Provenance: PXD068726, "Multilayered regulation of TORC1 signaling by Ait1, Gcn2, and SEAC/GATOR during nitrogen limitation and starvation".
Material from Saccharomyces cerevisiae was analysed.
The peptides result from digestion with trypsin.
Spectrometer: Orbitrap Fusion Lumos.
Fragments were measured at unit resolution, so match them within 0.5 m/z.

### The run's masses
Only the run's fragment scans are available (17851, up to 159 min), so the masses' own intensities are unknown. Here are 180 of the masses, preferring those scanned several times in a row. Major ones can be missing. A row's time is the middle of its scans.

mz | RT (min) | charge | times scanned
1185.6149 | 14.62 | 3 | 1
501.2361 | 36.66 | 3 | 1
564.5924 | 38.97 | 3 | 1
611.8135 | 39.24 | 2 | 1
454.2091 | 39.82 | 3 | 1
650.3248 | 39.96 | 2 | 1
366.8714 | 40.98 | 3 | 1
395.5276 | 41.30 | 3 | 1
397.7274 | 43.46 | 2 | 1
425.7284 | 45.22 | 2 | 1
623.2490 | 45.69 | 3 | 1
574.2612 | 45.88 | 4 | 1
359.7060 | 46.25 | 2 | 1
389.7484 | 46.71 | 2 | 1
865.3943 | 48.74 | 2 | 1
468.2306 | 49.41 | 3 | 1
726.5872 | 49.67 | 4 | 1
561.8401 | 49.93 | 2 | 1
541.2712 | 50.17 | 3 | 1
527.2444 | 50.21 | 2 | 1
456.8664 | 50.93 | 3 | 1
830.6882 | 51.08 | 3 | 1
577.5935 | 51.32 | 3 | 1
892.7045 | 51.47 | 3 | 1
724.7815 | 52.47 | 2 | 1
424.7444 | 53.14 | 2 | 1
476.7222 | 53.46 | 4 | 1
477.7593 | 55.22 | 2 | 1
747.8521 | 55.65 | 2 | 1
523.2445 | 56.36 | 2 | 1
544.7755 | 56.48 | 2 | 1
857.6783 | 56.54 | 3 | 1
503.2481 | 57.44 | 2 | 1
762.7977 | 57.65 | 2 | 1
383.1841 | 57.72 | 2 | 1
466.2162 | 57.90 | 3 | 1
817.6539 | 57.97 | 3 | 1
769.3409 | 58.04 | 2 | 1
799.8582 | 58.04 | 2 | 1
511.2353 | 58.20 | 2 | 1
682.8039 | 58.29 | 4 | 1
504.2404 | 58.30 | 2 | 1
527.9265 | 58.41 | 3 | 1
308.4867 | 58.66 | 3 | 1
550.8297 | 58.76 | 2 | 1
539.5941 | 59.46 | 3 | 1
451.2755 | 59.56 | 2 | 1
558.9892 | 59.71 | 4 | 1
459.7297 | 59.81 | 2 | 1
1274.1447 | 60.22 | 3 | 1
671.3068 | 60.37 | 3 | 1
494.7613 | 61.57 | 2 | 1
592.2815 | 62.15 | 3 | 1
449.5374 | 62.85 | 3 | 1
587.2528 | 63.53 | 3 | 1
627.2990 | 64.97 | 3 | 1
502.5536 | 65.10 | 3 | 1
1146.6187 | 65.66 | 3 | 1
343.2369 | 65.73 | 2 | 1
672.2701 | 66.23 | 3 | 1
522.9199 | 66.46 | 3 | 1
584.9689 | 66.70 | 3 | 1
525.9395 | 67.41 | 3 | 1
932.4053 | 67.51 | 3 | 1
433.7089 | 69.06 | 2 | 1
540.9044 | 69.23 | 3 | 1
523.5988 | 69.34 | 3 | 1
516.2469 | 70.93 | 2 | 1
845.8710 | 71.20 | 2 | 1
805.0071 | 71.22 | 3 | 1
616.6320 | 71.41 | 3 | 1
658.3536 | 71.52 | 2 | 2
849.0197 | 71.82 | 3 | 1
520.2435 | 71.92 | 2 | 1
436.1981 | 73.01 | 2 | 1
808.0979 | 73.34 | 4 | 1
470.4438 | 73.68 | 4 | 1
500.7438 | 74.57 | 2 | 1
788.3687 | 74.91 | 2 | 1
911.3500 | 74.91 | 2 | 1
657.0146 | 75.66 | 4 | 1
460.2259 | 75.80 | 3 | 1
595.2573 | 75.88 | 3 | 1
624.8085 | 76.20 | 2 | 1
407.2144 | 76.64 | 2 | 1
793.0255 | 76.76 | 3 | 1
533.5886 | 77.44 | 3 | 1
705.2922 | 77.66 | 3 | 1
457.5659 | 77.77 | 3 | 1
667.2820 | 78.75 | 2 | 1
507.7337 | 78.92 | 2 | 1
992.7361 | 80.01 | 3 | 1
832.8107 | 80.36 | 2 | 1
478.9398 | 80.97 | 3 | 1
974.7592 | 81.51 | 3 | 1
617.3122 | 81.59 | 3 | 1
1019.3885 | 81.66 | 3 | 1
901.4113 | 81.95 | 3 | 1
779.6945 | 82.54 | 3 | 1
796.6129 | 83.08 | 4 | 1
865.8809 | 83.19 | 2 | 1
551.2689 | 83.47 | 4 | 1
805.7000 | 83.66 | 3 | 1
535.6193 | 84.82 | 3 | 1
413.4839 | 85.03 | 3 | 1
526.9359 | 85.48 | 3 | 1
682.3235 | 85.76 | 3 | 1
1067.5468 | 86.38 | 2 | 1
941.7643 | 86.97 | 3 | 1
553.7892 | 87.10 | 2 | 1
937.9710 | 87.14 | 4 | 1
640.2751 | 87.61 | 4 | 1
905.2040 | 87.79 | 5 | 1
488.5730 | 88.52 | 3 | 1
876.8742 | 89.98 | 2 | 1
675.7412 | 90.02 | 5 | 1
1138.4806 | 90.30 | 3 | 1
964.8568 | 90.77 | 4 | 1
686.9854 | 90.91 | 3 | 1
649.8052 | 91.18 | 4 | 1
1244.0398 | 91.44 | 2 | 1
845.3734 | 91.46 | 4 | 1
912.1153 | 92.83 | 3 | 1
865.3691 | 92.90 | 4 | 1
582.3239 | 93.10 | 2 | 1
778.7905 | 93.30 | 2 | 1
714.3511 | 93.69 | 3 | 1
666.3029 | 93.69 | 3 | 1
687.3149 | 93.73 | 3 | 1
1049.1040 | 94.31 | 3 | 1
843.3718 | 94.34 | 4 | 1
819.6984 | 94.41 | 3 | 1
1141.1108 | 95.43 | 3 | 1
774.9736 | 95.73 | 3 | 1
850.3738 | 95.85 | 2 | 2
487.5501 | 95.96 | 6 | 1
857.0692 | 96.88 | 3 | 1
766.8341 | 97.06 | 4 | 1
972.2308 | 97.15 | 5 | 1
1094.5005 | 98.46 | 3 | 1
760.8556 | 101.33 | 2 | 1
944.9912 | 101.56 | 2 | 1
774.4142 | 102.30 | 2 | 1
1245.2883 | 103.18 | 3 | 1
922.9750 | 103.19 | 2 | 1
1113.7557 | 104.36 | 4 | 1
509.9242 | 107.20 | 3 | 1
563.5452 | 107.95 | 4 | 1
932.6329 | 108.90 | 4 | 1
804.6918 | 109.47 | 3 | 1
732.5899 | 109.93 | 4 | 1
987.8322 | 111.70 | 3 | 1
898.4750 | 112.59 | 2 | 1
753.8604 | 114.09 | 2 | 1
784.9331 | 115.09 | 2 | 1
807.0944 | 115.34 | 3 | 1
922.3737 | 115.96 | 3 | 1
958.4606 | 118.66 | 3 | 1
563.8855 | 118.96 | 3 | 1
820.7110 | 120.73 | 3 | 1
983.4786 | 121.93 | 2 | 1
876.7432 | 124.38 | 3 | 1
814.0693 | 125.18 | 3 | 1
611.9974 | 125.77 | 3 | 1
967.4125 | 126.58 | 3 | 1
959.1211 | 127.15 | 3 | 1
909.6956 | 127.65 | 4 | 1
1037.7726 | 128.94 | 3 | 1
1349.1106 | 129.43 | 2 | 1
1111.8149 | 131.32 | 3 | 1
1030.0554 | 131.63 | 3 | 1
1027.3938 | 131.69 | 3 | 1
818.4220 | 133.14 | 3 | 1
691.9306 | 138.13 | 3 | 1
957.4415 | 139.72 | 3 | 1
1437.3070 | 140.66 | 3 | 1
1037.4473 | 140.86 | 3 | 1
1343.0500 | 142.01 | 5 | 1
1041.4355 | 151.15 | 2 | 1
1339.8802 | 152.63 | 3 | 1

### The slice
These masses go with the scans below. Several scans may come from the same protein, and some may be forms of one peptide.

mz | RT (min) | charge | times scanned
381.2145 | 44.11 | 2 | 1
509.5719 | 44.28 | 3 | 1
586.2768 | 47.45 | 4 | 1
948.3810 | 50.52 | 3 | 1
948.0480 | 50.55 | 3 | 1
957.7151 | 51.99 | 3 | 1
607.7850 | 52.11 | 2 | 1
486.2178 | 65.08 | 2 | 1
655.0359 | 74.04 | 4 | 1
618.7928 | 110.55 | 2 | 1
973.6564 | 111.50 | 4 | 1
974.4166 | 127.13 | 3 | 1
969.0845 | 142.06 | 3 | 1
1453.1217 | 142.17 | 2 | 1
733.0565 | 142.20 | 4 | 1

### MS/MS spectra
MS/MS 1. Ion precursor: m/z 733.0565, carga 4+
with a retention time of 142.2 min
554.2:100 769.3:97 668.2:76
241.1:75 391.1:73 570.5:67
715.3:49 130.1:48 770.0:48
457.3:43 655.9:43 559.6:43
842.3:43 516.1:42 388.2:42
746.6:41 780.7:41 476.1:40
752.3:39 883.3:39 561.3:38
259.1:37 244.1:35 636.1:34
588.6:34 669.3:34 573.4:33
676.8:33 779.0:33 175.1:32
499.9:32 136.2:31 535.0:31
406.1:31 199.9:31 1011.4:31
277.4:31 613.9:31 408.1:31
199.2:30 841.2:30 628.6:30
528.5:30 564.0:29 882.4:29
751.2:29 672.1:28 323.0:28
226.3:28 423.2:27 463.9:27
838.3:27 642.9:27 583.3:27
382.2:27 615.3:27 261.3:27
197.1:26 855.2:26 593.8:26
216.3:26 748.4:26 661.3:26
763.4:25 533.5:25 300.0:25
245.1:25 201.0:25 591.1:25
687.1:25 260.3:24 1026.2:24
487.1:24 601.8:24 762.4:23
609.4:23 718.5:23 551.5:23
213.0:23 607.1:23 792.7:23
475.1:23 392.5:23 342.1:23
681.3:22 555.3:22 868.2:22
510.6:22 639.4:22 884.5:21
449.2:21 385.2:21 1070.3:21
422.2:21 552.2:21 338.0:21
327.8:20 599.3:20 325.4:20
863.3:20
Sequences that fit: no confident match

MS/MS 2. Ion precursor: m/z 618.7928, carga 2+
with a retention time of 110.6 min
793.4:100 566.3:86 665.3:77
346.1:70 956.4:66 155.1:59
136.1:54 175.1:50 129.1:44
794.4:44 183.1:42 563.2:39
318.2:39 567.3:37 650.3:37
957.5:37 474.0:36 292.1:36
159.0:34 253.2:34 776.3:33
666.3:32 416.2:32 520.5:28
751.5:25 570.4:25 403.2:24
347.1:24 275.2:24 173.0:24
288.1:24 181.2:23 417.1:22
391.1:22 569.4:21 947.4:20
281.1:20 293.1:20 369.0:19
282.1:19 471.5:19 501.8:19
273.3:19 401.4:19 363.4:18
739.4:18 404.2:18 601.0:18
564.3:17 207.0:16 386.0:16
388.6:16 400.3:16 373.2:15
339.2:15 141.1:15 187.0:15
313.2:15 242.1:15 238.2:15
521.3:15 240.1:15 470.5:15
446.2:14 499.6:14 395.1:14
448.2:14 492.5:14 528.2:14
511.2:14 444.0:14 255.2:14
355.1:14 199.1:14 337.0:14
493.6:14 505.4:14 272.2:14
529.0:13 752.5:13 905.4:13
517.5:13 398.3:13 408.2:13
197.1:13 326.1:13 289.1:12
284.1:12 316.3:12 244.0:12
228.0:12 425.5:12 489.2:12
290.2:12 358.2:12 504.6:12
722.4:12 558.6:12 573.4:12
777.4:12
Sequences that fit:
* S[+79.9663]IYQVYLDR, probability 0.99
Fragment ions: 136.1 -> imm Y; 175.1 -> y1; 183.1 -> b2-H3PO4; 253.2 -> a2; 281.1 -> b2; 346.1 -> b3-H3PO4; 403.2 -> y3; 416.2 -> a3; 566.3 -> y4; 567.3 -> y4 iso1; 665.3 -> y5; 666.3 -> y5 iso1; 793.4 -> y6; 794.4 -> y6 iso1; 947.4 -> b7; 956.4 -> y7; 957.5 -> y7 iso1

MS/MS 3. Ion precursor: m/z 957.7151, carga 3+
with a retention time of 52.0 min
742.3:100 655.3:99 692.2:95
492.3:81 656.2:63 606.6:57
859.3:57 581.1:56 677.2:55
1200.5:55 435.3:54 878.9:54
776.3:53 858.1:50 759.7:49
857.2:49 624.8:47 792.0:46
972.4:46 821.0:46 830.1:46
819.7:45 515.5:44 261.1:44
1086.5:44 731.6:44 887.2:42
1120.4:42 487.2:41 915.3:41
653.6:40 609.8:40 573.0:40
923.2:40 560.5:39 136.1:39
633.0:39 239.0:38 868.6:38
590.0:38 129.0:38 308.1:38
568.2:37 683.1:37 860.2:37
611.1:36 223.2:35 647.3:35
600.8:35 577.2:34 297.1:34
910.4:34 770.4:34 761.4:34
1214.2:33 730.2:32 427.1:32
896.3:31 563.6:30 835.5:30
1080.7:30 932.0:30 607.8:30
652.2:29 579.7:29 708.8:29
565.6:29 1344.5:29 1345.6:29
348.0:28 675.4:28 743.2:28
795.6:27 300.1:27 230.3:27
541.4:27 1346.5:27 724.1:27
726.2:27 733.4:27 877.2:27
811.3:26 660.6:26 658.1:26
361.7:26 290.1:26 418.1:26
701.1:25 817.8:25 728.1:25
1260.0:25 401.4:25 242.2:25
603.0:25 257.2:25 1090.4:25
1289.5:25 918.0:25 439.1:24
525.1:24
Sequences that fit:
* KKSSYGS[+79.9663]NNDDSYGSNNDDSYGSSNK isolated at M+1, probability 0.30
* KKSSYGSNNDDS[+79.9663]YGSNNDDSYGSSNK isolated at M+1, probability 0.25
* KKS[+79.9663]SYGSNNDDSYGSNNDDSYGSSNK isolated at M+1, probability 0.20
* KKSS[+79.9663]YGSNNDDSYGSNNDDSYGSSNK isolated at M+1, probability 0.15
The site of the modification is ambiguous.
Fragment ions, taking the likeliest candidate: 129.0 -> y1-H2O or b2²⁺; 136.1 -> imm Y; 257.2 -> b2; 261.1 -> y2; 348.0 -> y3; 418.1 -> y4-NH3 or b8-H3PO4²⁺; 435.3 -> y4; 492.3 -> y5; 655.3 -> y6; 742.3 -> y7; 743.2 -> y7 iso1; 857.2 -> y8; 972.4 -> y9; 1086.5 -> y10; 1200.5 -> y11; 1344.5 -> y13; 1345.6 -> y13 iso1

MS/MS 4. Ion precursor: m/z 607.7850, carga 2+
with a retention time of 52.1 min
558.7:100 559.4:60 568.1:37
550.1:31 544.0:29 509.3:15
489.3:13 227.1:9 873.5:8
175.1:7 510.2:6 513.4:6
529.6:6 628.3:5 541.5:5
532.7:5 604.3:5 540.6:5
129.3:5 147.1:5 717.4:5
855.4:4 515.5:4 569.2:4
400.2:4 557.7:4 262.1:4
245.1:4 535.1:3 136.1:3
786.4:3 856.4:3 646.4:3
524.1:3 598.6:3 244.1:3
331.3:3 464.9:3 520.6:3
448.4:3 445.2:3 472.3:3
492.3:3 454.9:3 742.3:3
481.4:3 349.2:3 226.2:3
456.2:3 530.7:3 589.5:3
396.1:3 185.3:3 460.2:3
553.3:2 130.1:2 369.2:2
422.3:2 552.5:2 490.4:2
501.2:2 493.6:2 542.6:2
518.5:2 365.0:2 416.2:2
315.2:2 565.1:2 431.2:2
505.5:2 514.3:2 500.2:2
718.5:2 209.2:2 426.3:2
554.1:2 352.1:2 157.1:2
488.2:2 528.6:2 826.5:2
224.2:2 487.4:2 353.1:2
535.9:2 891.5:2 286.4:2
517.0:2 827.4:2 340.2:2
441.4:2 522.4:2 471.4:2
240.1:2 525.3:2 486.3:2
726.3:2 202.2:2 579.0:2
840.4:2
Sequences that fit:
* SRSS[+79.9663]IDNISR, probability 0.90
* SRS[+79.9663]SIDNISR, probability 0.05
The site of the modification is ambiguous.
Fragment ions, taking the likeliest candidate: 175.1 -> y1; 226.2 -> b2-H2O; 227.1 -> b2-NH3; 245.1 -> y2-NH3; 262.1 -> y2; 400.2 -> b4-H3PO4; 489.3 -> y4; 490.4 -> y4 iso1; 513.4 -> b5-H3PO4; 514.3 -> b5-H3PO4 iso1; 558.7 -> p-H3PO4²⁺; 604.3 -> y5; 628.3 -> b6-H3PO4; 717.4 -> y6; 718.5 -> y6 iso1; 742.3 -> b7-H3PO4; 786.4 -> y7-H3PO4; 855.4 -> b8-H3PO4; 873.5 -> y8-H3PO4

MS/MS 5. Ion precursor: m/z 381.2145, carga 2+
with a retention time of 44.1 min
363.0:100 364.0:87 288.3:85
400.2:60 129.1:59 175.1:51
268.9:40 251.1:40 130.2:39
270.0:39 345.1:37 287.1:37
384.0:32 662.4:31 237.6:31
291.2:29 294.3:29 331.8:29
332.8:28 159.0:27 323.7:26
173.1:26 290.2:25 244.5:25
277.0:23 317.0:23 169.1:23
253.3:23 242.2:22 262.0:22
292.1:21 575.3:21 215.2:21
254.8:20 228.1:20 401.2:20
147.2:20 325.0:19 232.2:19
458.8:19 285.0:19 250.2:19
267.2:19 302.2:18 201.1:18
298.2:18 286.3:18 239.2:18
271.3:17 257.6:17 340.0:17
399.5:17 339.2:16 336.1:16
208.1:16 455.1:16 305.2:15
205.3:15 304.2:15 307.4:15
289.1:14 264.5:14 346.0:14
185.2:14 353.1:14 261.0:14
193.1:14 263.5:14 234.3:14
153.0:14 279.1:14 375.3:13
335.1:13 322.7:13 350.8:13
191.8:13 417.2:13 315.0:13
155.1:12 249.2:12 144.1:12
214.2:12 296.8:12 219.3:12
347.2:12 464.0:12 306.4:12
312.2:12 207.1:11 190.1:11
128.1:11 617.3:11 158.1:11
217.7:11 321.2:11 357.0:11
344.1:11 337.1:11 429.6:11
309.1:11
Sequences that fit:
* VSSAEIR, probability 0.90
Fragment ions: 159.0 -> a2; 169.1 -> b2-H2O; 175.1 -> y1; 288.3 -> y2; 345.1 -> b4; 417.2 -> y3; 575.3 -> y5; 662.4 -> y6

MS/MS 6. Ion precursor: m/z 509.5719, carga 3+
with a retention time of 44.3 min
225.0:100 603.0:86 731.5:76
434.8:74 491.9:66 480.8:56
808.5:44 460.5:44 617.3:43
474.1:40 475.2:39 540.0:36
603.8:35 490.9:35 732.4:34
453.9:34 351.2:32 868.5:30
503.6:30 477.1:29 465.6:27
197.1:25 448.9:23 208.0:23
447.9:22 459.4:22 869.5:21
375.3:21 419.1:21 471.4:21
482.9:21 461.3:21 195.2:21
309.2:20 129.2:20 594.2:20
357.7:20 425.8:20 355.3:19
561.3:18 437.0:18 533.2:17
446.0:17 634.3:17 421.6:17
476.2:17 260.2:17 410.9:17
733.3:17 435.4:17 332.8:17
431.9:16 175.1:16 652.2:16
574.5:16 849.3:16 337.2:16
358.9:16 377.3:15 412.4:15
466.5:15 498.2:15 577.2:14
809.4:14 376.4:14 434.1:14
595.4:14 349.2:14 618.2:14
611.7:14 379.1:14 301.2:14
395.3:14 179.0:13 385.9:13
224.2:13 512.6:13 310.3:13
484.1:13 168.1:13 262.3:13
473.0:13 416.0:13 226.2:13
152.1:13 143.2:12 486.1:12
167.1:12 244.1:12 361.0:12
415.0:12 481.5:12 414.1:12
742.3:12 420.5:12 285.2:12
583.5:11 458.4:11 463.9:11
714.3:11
Sequences that fit:
* SHGS[+79.9663]PIHNNQLSR, probability 0.95
Fragment ions: 175.1 -> y1; 197.1 -> a2; 262.3 -> y2; 351.2 -> b4-H3PO4; 375.3 -> y3; 434.8 -> y7²⁺; 463.9 -> b9-H3PO4²⁺; 477.1 -> p-H3PO4³⁺; 480.8 -> y12³⁺; 540.0 -> y9²⁺; 603.0 -> y11-H3PO4²⁺; 617.3 -> y5; 618.2 -> y5 iso1; 731.5 -> y6; 732.4 -> y6 iso1; 868.5 -> y7; 869.5 -> y7 iso1

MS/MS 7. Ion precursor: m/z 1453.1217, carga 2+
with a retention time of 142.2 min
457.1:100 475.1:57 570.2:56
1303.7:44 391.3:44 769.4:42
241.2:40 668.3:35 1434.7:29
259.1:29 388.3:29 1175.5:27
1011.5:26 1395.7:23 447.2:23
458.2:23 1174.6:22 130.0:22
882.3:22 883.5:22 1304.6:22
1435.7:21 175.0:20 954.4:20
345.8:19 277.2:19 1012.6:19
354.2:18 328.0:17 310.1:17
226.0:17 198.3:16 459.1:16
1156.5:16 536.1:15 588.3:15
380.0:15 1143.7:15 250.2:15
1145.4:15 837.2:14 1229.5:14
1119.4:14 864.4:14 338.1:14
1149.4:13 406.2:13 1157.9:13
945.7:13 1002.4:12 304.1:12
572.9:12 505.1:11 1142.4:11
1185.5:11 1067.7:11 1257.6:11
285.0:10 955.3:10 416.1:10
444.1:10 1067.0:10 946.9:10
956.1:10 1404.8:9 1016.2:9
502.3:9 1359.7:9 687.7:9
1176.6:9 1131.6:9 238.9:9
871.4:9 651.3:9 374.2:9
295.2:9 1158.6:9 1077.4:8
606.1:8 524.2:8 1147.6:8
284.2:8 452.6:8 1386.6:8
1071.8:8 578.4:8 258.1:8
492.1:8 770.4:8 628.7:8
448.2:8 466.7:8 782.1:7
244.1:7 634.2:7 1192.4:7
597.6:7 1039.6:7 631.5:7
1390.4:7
Sequences that fit:
* [+42.0106]-SEESLFESS[+79.9663]PQKMEYEITNYSER, probability 0.55
* [+42.0106]-SEESLFES[+79.9663]SPQKMEYEITNYSER, probability 0.45
The site of the modification is ambiguous.
Fragment ions, taking the likeliest candidate: 130.0 -> b1; 175.0 -> y1; 241.2 -> b2-H2O; 259.1 -> b2; 304.1 -> y2; 374.2 -> y3-NH3; 388.3 -> b3; 391.3 -> y3; 447.2 -> a4; 457.1 -> b4-H2O; 458.2 -> b4-H2O iso1; 475.1 -> b4; 570.2 -> b5-H2O; 588.3 -> b5; 651.3 -> y5-NH3; 668.3 -> y5; 769.4 -> y6; 770.4 -> y6 iso1; 782.1 -> y12²⁺; 864.4 -> b7; 882.3 -> y7; 1011.5 -> y8; 1012.6 -> y8 iso1; 1156.5 -> y9-H2O; 1174.6 -> y9; 1303.7 -> y10; 1304.6 -> y10 iso1; 1434.7 -> y11; 1435.7 -> y11 iso1

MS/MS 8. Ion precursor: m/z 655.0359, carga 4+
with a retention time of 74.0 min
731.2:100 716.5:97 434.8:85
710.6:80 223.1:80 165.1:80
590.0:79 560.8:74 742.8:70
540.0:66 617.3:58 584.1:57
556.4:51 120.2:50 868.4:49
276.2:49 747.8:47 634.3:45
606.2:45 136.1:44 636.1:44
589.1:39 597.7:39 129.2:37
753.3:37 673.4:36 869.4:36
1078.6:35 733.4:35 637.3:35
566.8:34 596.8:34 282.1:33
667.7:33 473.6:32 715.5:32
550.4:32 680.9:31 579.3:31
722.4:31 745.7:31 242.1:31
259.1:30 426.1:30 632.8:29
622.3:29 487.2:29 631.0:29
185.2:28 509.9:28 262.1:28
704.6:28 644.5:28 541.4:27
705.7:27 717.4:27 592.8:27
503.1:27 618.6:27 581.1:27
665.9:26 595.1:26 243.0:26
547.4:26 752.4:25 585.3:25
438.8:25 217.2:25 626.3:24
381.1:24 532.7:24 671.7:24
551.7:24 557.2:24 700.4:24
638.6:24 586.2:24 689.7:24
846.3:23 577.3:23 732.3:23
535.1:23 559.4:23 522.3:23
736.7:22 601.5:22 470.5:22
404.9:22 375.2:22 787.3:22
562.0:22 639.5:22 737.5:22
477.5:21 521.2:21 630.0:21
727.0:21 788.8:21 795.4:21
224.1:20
Sequences that fit:
* FQES[+79.9663]ESFRSHGS[+79.9663]PIHNNQLSR, probability 0.30
* FQESES[+79.9663]FRSHGS[+79.9663]PIHNNQLSR, probability 0.30
* FQESESFRS[+79.9663]HGS[+79.9663]PIHNNQLSR, probability 0.30
The site of the modification is ambiguous.
Fragment ions, taking the likeliest candidate: 120.2 -> imm F; 259.1 -> b2-NH3; 262.1 -> y2; 276.2 -> b2; 375.2 -> y3; 503.1 -> y4; 584.1 -> b14³⁺; 590.0 -> b9²⁺; 617.3 -> y5; 731.2 -> y6; 732.3 -> y6 iso1; 868.4 -> y7; 1078.6 -> y9

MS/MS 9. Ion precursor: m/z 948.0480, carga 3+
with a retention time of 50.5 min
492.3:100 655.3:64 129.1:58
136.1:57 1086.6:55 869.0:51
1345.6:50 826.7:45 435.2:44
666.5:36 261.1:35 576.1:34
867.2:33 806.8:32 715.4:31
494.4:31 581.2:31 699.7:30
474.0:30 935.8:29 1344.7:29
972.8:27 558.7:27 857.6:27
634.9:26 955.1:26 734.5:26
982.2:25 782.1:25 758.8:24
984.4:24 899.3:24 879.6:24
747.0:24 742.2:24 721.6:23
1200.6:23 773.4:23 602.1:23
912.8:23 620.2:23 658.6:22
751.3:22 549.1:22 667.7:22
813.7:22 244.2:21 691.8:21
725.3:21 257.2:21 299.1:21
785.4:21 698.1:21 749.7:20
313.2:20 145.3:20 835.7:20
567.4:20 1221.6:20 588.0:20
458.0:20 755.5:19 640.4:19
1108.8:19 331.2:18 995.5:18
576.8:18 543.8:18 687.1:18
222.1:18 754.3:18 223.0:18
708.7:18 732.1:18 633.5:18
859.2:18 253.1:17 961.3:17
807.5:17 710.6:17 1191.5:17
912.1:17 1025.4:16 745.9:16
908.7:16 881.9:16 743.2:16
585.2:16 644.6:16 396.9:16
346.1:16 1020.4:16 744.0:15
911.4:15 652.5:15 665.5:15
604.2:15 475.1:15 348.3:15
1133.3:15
Sequences that fit:
* KKS[+79.9663]SYGSSNNDSYGSNNDDSYGSSNK, probability 0.25
* KKSS[+79.9663]YGSSNNDSYGSNNDDSYGSSNK, probability 0.20
* KKSSYGS[+79.9663]SNNDSYGSNNDDSYGSSNK, probability 0.20
* KKSSYGSS[+79.9663]NNDSYGSNNDDSYGSSNK, probability 0.15
* none of these, probability 0.20
The site of the modification is ambiguous.
Fragment ions, taking the likeliest candidate: 129.1 -> b2²⁺ or y1-H2O; 136.1 -> imm Y; 244.2 -> y2-NH3; 257.2 -> b2; 261.1 -> y2; 348.3 -> y3; 435.2 -> y4; 492.3 -> y5; 567.4 -> b10²⁺; 576.1 -> b11-H3PO4²⁺; 644.6 -> y12²⁺; 655.3 -> y6; 754.3 -> y14²⁺; 807.5 -> b8-H3PO4; 857.6 -> y8; 867.2 -> b25-H3PO4³⁺; 912.8 -> y17²⁺; 1086.6 -> y10; 1200.6 -> y11; 1344.7 -> y13

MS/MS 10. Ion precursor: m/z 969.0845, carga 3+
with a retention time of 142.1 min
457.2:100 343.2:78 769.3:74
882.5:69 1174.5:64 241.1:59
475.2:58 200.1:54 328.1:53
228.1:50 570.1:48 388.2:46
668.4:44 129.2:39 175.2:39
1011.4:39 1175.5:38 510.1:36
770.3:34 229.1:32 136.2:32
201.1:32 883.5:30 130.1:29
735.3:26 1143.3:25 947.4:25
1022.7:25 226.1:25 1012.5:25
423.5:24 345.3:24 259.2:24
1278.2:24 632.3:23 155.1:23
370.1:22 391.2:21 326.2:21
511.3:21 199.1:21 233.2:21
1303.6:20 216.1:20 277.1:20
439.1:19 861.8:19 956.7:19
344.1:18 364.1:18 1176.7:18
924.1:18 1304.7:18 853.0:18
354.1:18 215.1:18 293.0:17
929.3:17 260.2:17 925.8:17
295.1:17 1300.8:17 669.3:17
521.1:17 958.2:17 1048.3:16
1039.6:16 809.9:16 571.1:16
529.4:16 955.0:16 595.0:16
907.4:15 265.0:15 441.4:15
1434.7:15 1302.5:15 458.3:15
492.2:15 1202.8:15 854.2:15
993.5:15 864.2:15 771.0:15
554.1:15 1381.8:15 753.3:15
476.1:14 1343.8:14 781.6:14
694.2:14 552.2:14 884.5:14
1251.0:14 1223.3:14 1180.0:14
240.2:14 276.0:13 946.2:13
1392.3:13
Sequences that fit:
* [+42.0106]-SEESLFESS[+79.9663]PQKMEYEITNYSER, probability 0.90
* [+42.0106]-SEESLFES[+79.9663]SPQKMEYEITNYSER, probability 0.10
The site of the modification is ambiguous.
Fragment ions, taking the likeliest candidate: 136.2 -> imm Y; 175.2 -> y1; 241.1 -> b2-H2O; 259.2 -> b2; 388.2 -> b3; 391.2 -> y3; 457.2 -> b4-H2O; 458.3 -> b4-H2O iso1; 475.2 -> b4; 476.1 -> b4 iso1; 554.1 -> y4; 668.4 -> y5; 669.3 -> y5 iso1; 735.3 -> b6; 769.3 -> y6; 770.3 -> y6 iso1; 882.5 -> y7; 883.5 -> y7 iso1; 993.5 -> y8-H2O; 1011.4 -> y8; 1174.5 -> y9; 1175.5 -> y9 iso1; 1303.6 -> y10; 1304.7 -> y10 iso1; 1434.7 -> y11

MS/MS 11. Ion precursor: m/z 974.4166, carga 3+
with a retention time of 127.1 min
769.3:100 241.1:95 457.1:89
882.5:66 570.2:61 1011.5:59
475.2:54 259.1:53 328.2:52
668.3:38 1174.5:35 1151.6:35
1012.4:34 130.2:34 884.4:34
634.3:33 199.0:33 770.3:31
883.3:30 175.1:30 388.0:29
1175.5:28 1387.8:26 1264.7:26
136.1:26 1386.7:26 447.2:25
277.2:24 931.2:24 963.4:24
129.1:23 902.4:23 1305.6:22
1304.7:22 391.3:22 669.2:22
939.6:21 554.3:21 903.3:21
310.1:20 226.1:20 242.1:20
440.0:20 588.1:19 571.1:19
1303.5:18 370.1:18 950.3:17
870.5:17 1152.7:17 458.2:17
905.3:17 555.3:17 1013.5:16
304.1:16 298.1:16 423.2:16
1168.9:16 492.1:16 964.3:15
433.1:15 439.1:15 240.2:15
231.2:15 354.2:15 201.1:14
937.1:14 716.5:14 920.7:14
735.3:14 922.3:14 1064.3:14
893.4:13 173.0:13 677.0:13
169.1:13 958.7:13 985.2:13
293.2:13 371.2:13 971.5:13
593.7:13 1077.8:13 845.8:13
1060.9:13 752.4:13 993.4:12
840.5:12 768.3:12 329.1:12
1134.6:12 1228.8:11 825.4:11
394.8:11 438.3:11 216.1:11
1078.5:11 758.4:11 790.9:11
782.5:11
Against scan 10, the neutral mass is about 16.00 Da heavier. Recurring here: that scan's y3, y4, y5, y6, y7, y8, y9 and y10.
Sequences that fit:
* [+42.0106]-SEESLFESS[+79.9663]PQKM[+15.9949]EYEITNYSER, probability 0.90
* [+42.0106]-SEESLFES[+79.9663]SPQKM[+15.9949]EYEITNYSER, probability 0.05
The site of the modification is ambiguous.
Fragment ions, taking the likeliest candidate: 130.2 -> b1 or b2²⁺; 136.1 -> imm Y; 175.1 -> y1; 231.2 -> a2; 241.1 -> b2-H2O; 259.1 -> b2; 304.1 -> y2; 370.1 -> b3-H2O; 391.3 -> y3; 447.2 -> a4; 457.1 -> b4-H2O; 458.2 -> b4-H2O iso1; 475.2 -> b4; 554.3 -> y4; 668.3 -> y5; 669.2 -> y5 iso1; 735.3 -> b6; 769.3 -> y6; 770.3 -> y6 iso1; 825.4 -> b14-H3PO4²⁺; 882.5 -> y7; 883.3 -> y7 iso1; 902.4 -> y14²⁺; 937.1 -> y15-H3PO4²⁺; 971.5 -> b16-H3PO4²⁺; 1011.5 -> y8; 1012.4 -> y8 iso1; 1078.5 -> b18-H3PO4²⁺; 1174.5 -> y9; 1175.5 -> y9 iso1; 1303.5 -> y10

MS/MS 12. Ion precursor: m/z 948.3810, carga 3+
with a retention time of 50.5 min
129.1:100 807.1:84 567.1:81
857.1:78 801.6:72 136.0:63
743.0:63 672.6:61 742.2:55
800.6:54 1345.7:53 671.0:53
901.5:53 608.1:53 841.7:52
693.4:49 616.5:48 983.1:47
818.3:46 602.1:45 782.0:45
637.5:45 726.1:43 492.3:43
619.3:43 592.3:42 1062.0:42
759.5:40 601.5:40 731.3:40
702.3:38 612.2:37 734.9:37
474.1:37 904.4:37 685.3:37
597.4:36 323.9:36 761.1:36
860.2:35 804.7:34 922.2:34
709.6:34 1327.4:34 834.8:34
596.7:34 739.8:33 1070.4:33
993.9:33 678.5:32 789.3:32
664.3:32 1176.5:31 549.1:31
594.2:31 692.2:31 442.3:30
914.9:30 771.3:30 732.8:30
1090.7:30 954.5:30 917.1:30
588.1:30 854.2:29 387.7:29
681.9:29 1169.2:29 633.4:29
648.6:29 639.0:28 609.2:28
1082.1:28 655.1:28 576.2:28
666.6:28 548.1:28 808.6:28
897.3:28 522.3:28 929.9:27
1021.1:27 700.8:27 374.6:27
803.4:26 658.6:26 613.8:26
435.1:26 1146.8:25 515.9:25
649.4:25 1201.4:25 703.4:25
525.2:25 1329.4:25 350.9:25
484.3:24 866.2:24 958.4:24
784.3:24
Sequences that fit:
* KKSSYGS[+79.9663]SNNDSYGSNN[+0.9840]DDSYGSSNK, probability 0.35
* KKSSYGS[+79.9663]SNNDSYGSN[+0.9840]NDDSYGSSNK, probability 0.25
* KKSSYGSSNNDS[+79.9663]YGSNNDDSYGSSNK isolated at M+1, probability 0.05
* KKS[+79.9663]SYGSSNNDSYGSNNDDSYGSSNK isolated at M+1, probability 0.05
* none of these, probability 0.30
Fragment ions, taking the likeliest candidate: 129.1 -> y1-H2O or b2²⁺; 136.0 -> imm Y; 435.1 -> y4; 492.3 -> y5; 576.2 -> b5-H2O or b11-H3PO4²⁺; 594.2 -> b5; 655.1 -> y6; 700.8 -> b13-H3PO4²⁺; 742.2 -> y7; 818.3 -> b7; 857.1 -> y8; 993.9 -> b18²⁺; 1176.5 -> b21²⁺; 1201.4 -> y11

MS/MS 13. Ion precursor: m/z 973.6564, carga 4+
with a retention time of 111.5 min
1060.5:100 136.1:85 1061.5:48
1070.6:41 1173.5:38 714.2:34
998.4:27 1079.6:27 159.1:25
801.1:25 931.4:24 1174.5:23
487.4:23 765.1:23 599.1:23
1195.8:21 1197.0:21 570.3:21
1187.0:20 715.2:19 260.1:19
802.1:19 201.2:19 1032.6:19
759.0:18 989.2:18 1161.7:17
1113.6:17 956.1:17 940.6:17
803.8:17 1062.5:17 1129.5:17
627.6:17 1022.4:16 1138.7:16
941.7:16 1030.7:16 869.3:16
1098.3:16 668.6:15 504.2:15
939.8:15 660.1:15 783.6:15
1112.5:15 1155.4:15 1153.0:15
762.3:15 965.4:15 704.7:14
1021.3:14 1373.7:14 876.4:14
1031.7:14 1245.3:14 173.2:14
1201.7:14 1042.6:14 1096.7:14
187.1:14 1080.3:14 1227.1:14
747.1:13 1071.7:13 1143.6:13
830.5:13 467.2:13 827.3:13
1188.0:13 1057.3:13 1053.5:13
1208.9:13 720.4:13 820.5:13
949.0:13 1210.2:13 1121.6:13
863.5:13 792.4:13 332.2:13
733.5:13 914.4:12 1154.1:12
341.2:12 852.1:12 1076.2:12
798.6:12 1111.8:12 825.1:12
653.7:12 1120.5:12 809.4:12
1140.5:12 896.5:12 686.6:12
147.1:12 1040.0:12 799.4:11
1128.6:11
Sequences that fit:
* EAEHMNDRSS[+79.9663]S[+79.9663]KSQDDDYYVSLLSPNEEEDIK isolated at M+1, probability 0.30
* EAEHMNDRS[+79.9663]SS[+79.9663]KSQDDDYYVSLLSPNEEEDIK isolated at M+1, probability 0.20
* EAEHMNDRS[+79.9663]S[+79.9663]SKSQDDDYYVSLLSPNEEEDIK isolated at M+1, probability 0.15
* EAEHMNDRSSSKS[+79.9663]QDDDY[+79.9663]YVSLLSPNEEEDIK isolated at M+1, probability 0.05
* none of these, probability 0.30
The site of the modification is ambiguous.
Fragment ions, taking the likeliest candidate: 136.1 -> imm Y; 147.1 -> y1; 173.2 -> a2; 201.2 -> b2; 260.1 -> y2; 467.2 -> b4; 504.2 -> y4; 762.3 -> y6; 827.3 -> b7; 876.4 -> y7; 965.4 -> b8-H2O; 1060.5 -> y9; 1061.5 -> y9 iso1; 1070.6 -> b9; 1071.7 -> b9 iso1; 1079.6 -> b18-H3PO4²⁺; 1128.6 -> b18²⁺; 1173.5 -> y10; 1174.5 -> y10 iso1; 1210.2 -> b19²⁺; 1373.7 -> y12

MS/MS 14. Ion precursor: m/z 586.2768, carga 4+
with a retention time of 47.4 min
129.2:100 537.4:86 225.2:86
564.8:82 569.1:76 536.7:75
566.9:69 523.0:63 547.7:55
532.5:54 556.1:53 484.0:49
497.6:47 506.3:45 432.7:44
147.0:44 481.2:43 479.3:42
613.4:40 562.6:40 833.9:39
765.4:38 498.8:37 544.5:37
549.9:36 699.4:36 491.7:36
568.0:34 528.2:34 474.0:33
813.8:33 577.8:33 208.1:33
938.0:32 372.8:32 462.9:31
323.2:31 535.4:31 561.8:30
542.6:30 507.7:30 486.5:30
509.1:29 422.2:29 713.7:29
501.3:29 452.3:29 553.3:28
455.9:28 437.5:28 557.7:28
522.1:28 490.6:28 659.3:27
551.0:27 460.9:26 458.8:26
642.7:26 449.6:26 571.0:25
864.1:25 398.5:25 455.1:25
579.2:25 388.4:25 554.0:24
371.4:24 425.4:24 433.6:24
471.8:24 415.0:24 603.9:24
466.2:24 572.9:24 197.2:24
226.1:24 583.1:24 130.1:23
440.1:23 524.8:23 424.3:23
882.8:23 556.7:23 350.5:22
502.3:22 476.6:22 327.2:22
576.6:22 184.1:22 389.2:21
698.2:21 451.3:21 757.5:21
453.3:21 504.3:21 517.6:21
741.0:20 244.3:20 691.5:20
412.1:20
Sequences that fit:
* SHGSPIHNNQLSRGSAT[+79.9663]EGANK, probability 0.35
* SHGS[+79.9663]PIHNNQLSRGSATEGANK, probability 0.25
* SHGSPIHNNQLSRGS[+79.9663]ATEGANK, probability 0.20
* SHGSPIHNNQLS[+79.9663]RGSATEGANK, probability 0.15
The site of the modification is ambiguous.
Fragment ions, taking the likeliest candidate: 147.0 -> y1; 225.2 -> b2; 466.2 -> b5; 536.7 -> b10²⁺; 561.8 -> p-H3PO4⁴⁺; 579.2 -> b6 or y11²⁺; 699.4 -> y6; 813.8 -> y15²⁺; 864.1 -> b17-H3PO4²⁺

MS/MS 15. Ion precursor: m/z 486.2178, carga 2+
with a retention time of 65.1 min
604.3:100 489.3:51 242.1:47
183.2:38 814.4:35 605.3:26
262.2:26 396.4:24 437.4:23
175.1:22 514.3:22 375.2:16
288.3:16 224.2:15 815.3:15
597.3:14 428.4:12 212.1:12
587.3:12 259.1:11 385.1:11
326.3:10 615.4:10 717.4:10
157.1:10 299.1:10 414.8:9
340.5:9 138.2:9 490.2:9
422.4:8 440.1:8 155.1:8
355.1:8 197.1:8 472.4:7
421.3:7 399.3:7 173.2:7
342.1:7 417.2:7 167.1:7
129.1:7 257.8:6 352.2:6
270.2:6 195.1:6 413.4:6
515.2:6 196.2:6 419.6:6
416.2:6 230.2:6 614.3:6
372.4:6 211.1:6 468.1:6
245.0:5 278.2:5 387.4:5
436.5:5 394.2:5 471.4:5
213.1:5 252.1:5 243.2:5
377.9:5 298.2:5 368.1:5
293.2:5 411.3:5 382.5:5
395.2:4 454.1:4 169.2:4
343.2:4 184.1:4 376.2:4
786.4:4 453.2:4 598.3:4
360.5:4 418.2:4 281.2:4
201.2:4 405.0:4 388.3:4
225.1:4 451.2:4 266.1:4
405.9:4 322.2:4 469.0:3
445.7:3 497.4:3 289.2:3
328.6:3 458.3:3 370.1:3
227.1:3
Against scan 4, this peptide measures about 243.13 Da lighter. The peaks in common include scan 4's y1, y2, y4, y5 and y6.
Sequences that fit:
* SS[+79.9663]IDNISR, probability 0.55
* S[+79.9663]SIDNISR, probability 0.45
The site of the modification is ambiguous.
Fragment ions, taking the likeliest candidate: 157.1 -> b2-H3PO4; 175.1 -> y1; 227.1 -> a2; 262.2 -> y2; 270.2 -> b3-H3PO4; 368.1 -> b3; 375.2 -> y3; 376.2 -> y3 iso1; 385.1 -> b4-H3PO4; 437.4 -> p-H3PO4²⁺; 489.3 -> y4; 490.2 -> y4 iso1; 587.3 -> y5-NH3; 597.3 -> b5; 598.3 -> b5 iso1; 604.3 -> y5; 605.3 -> y5 iso1; 717.4 -> y6; 786.4 -> y7-H3PO4

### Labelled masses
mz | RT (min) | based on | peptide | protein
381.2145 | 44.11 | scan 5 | VSSAEIR | ACC1
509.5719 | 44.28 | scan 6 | SHGS[+79.9663]PIHNNQLSR | SKG6
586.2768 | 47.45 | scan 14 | SHGSPIHNNQLSRGSAT[+79.9663]EGANK (site uncertain) | SKG6
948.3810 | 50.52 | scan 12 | KKSSYGS[+79.9663]SNNDSYGSNN[+0.9840]DDSYGSSNK (only a guess) | DDR48, if the peptide is right
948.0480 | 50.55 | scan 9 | KKS[+79.9663]SYGSSNNDSYGSNNDDSYGSSNK (site uncertain) | DDR48
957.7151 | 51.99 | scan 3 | KKSSYGS[+79.9663]NNDDSYGSNNDDSYGSSNK isolated at M+1 (site uncertain) | DDR48
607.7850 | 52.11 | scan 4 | SRSS[+79.9663]IDNISR (site uncertain) | LCB5
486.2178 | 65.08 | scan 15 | SS[+79.9663]IDNISR (site uncertain) | LCB5
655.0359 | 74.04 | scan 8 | FQES[+79.9663]ESFRSHGS[+79.9663]PIHNNQLSR (site uncertain) | SKG6
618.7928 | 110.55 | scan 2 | S[+79.9663]IYQVYLDR | SKG6
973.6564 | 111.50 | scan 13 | EAEHMNDRSS[+79.9663]S[+79.9663]KSQDDDYYVSLLSPNEEEDIK isolated at M+1 (only a guess) | SKG6, if the peptide is right
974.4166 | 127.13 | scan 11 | [+42.0106]-SEESLFESS[+79.9663]PQKM[+15.9949]EYEITNYSER (site uncertain) | ACC1
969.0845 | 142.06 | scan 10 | [+42.0106]-SEESLFESS[+79.9663]PQKMEYEITNYSER (site uncertain) | ACC1
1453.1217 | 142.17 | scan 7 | [+42.0106]-SEESLFESS[+79.9663]PQKMEYEITNYSER (site uncertain) | ACC1
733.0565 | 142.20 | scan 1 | not assigned | -

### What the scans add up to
- Scans 2, 6, 8 and 14: 4 peptides of Protein SKG6 (SKG6, P32900). These scans cover residues 240-269 and 369-377 of its 734 residues. Scan 13 may belong here too.
- Scans 3 and 9: 2 peptides of Stress protein DDR48 (DDR48, P18899). These scans cover residues 308-359 of its 430 residues. Scan 12 may belong here too.
- Scans 4 and 15: 2 peptides of Sphingoid long chain base kinase 5 (LCB5, Q06147). These scans cover residues 52-61 of its 687 residues.
- Scans 5, 7, 10 and 11: 2 peptides of Acetyl-CoA carboxylase (ACC1, Q00955). These scans cover residues 2-24 and 1420-1426 of its 2233 residues.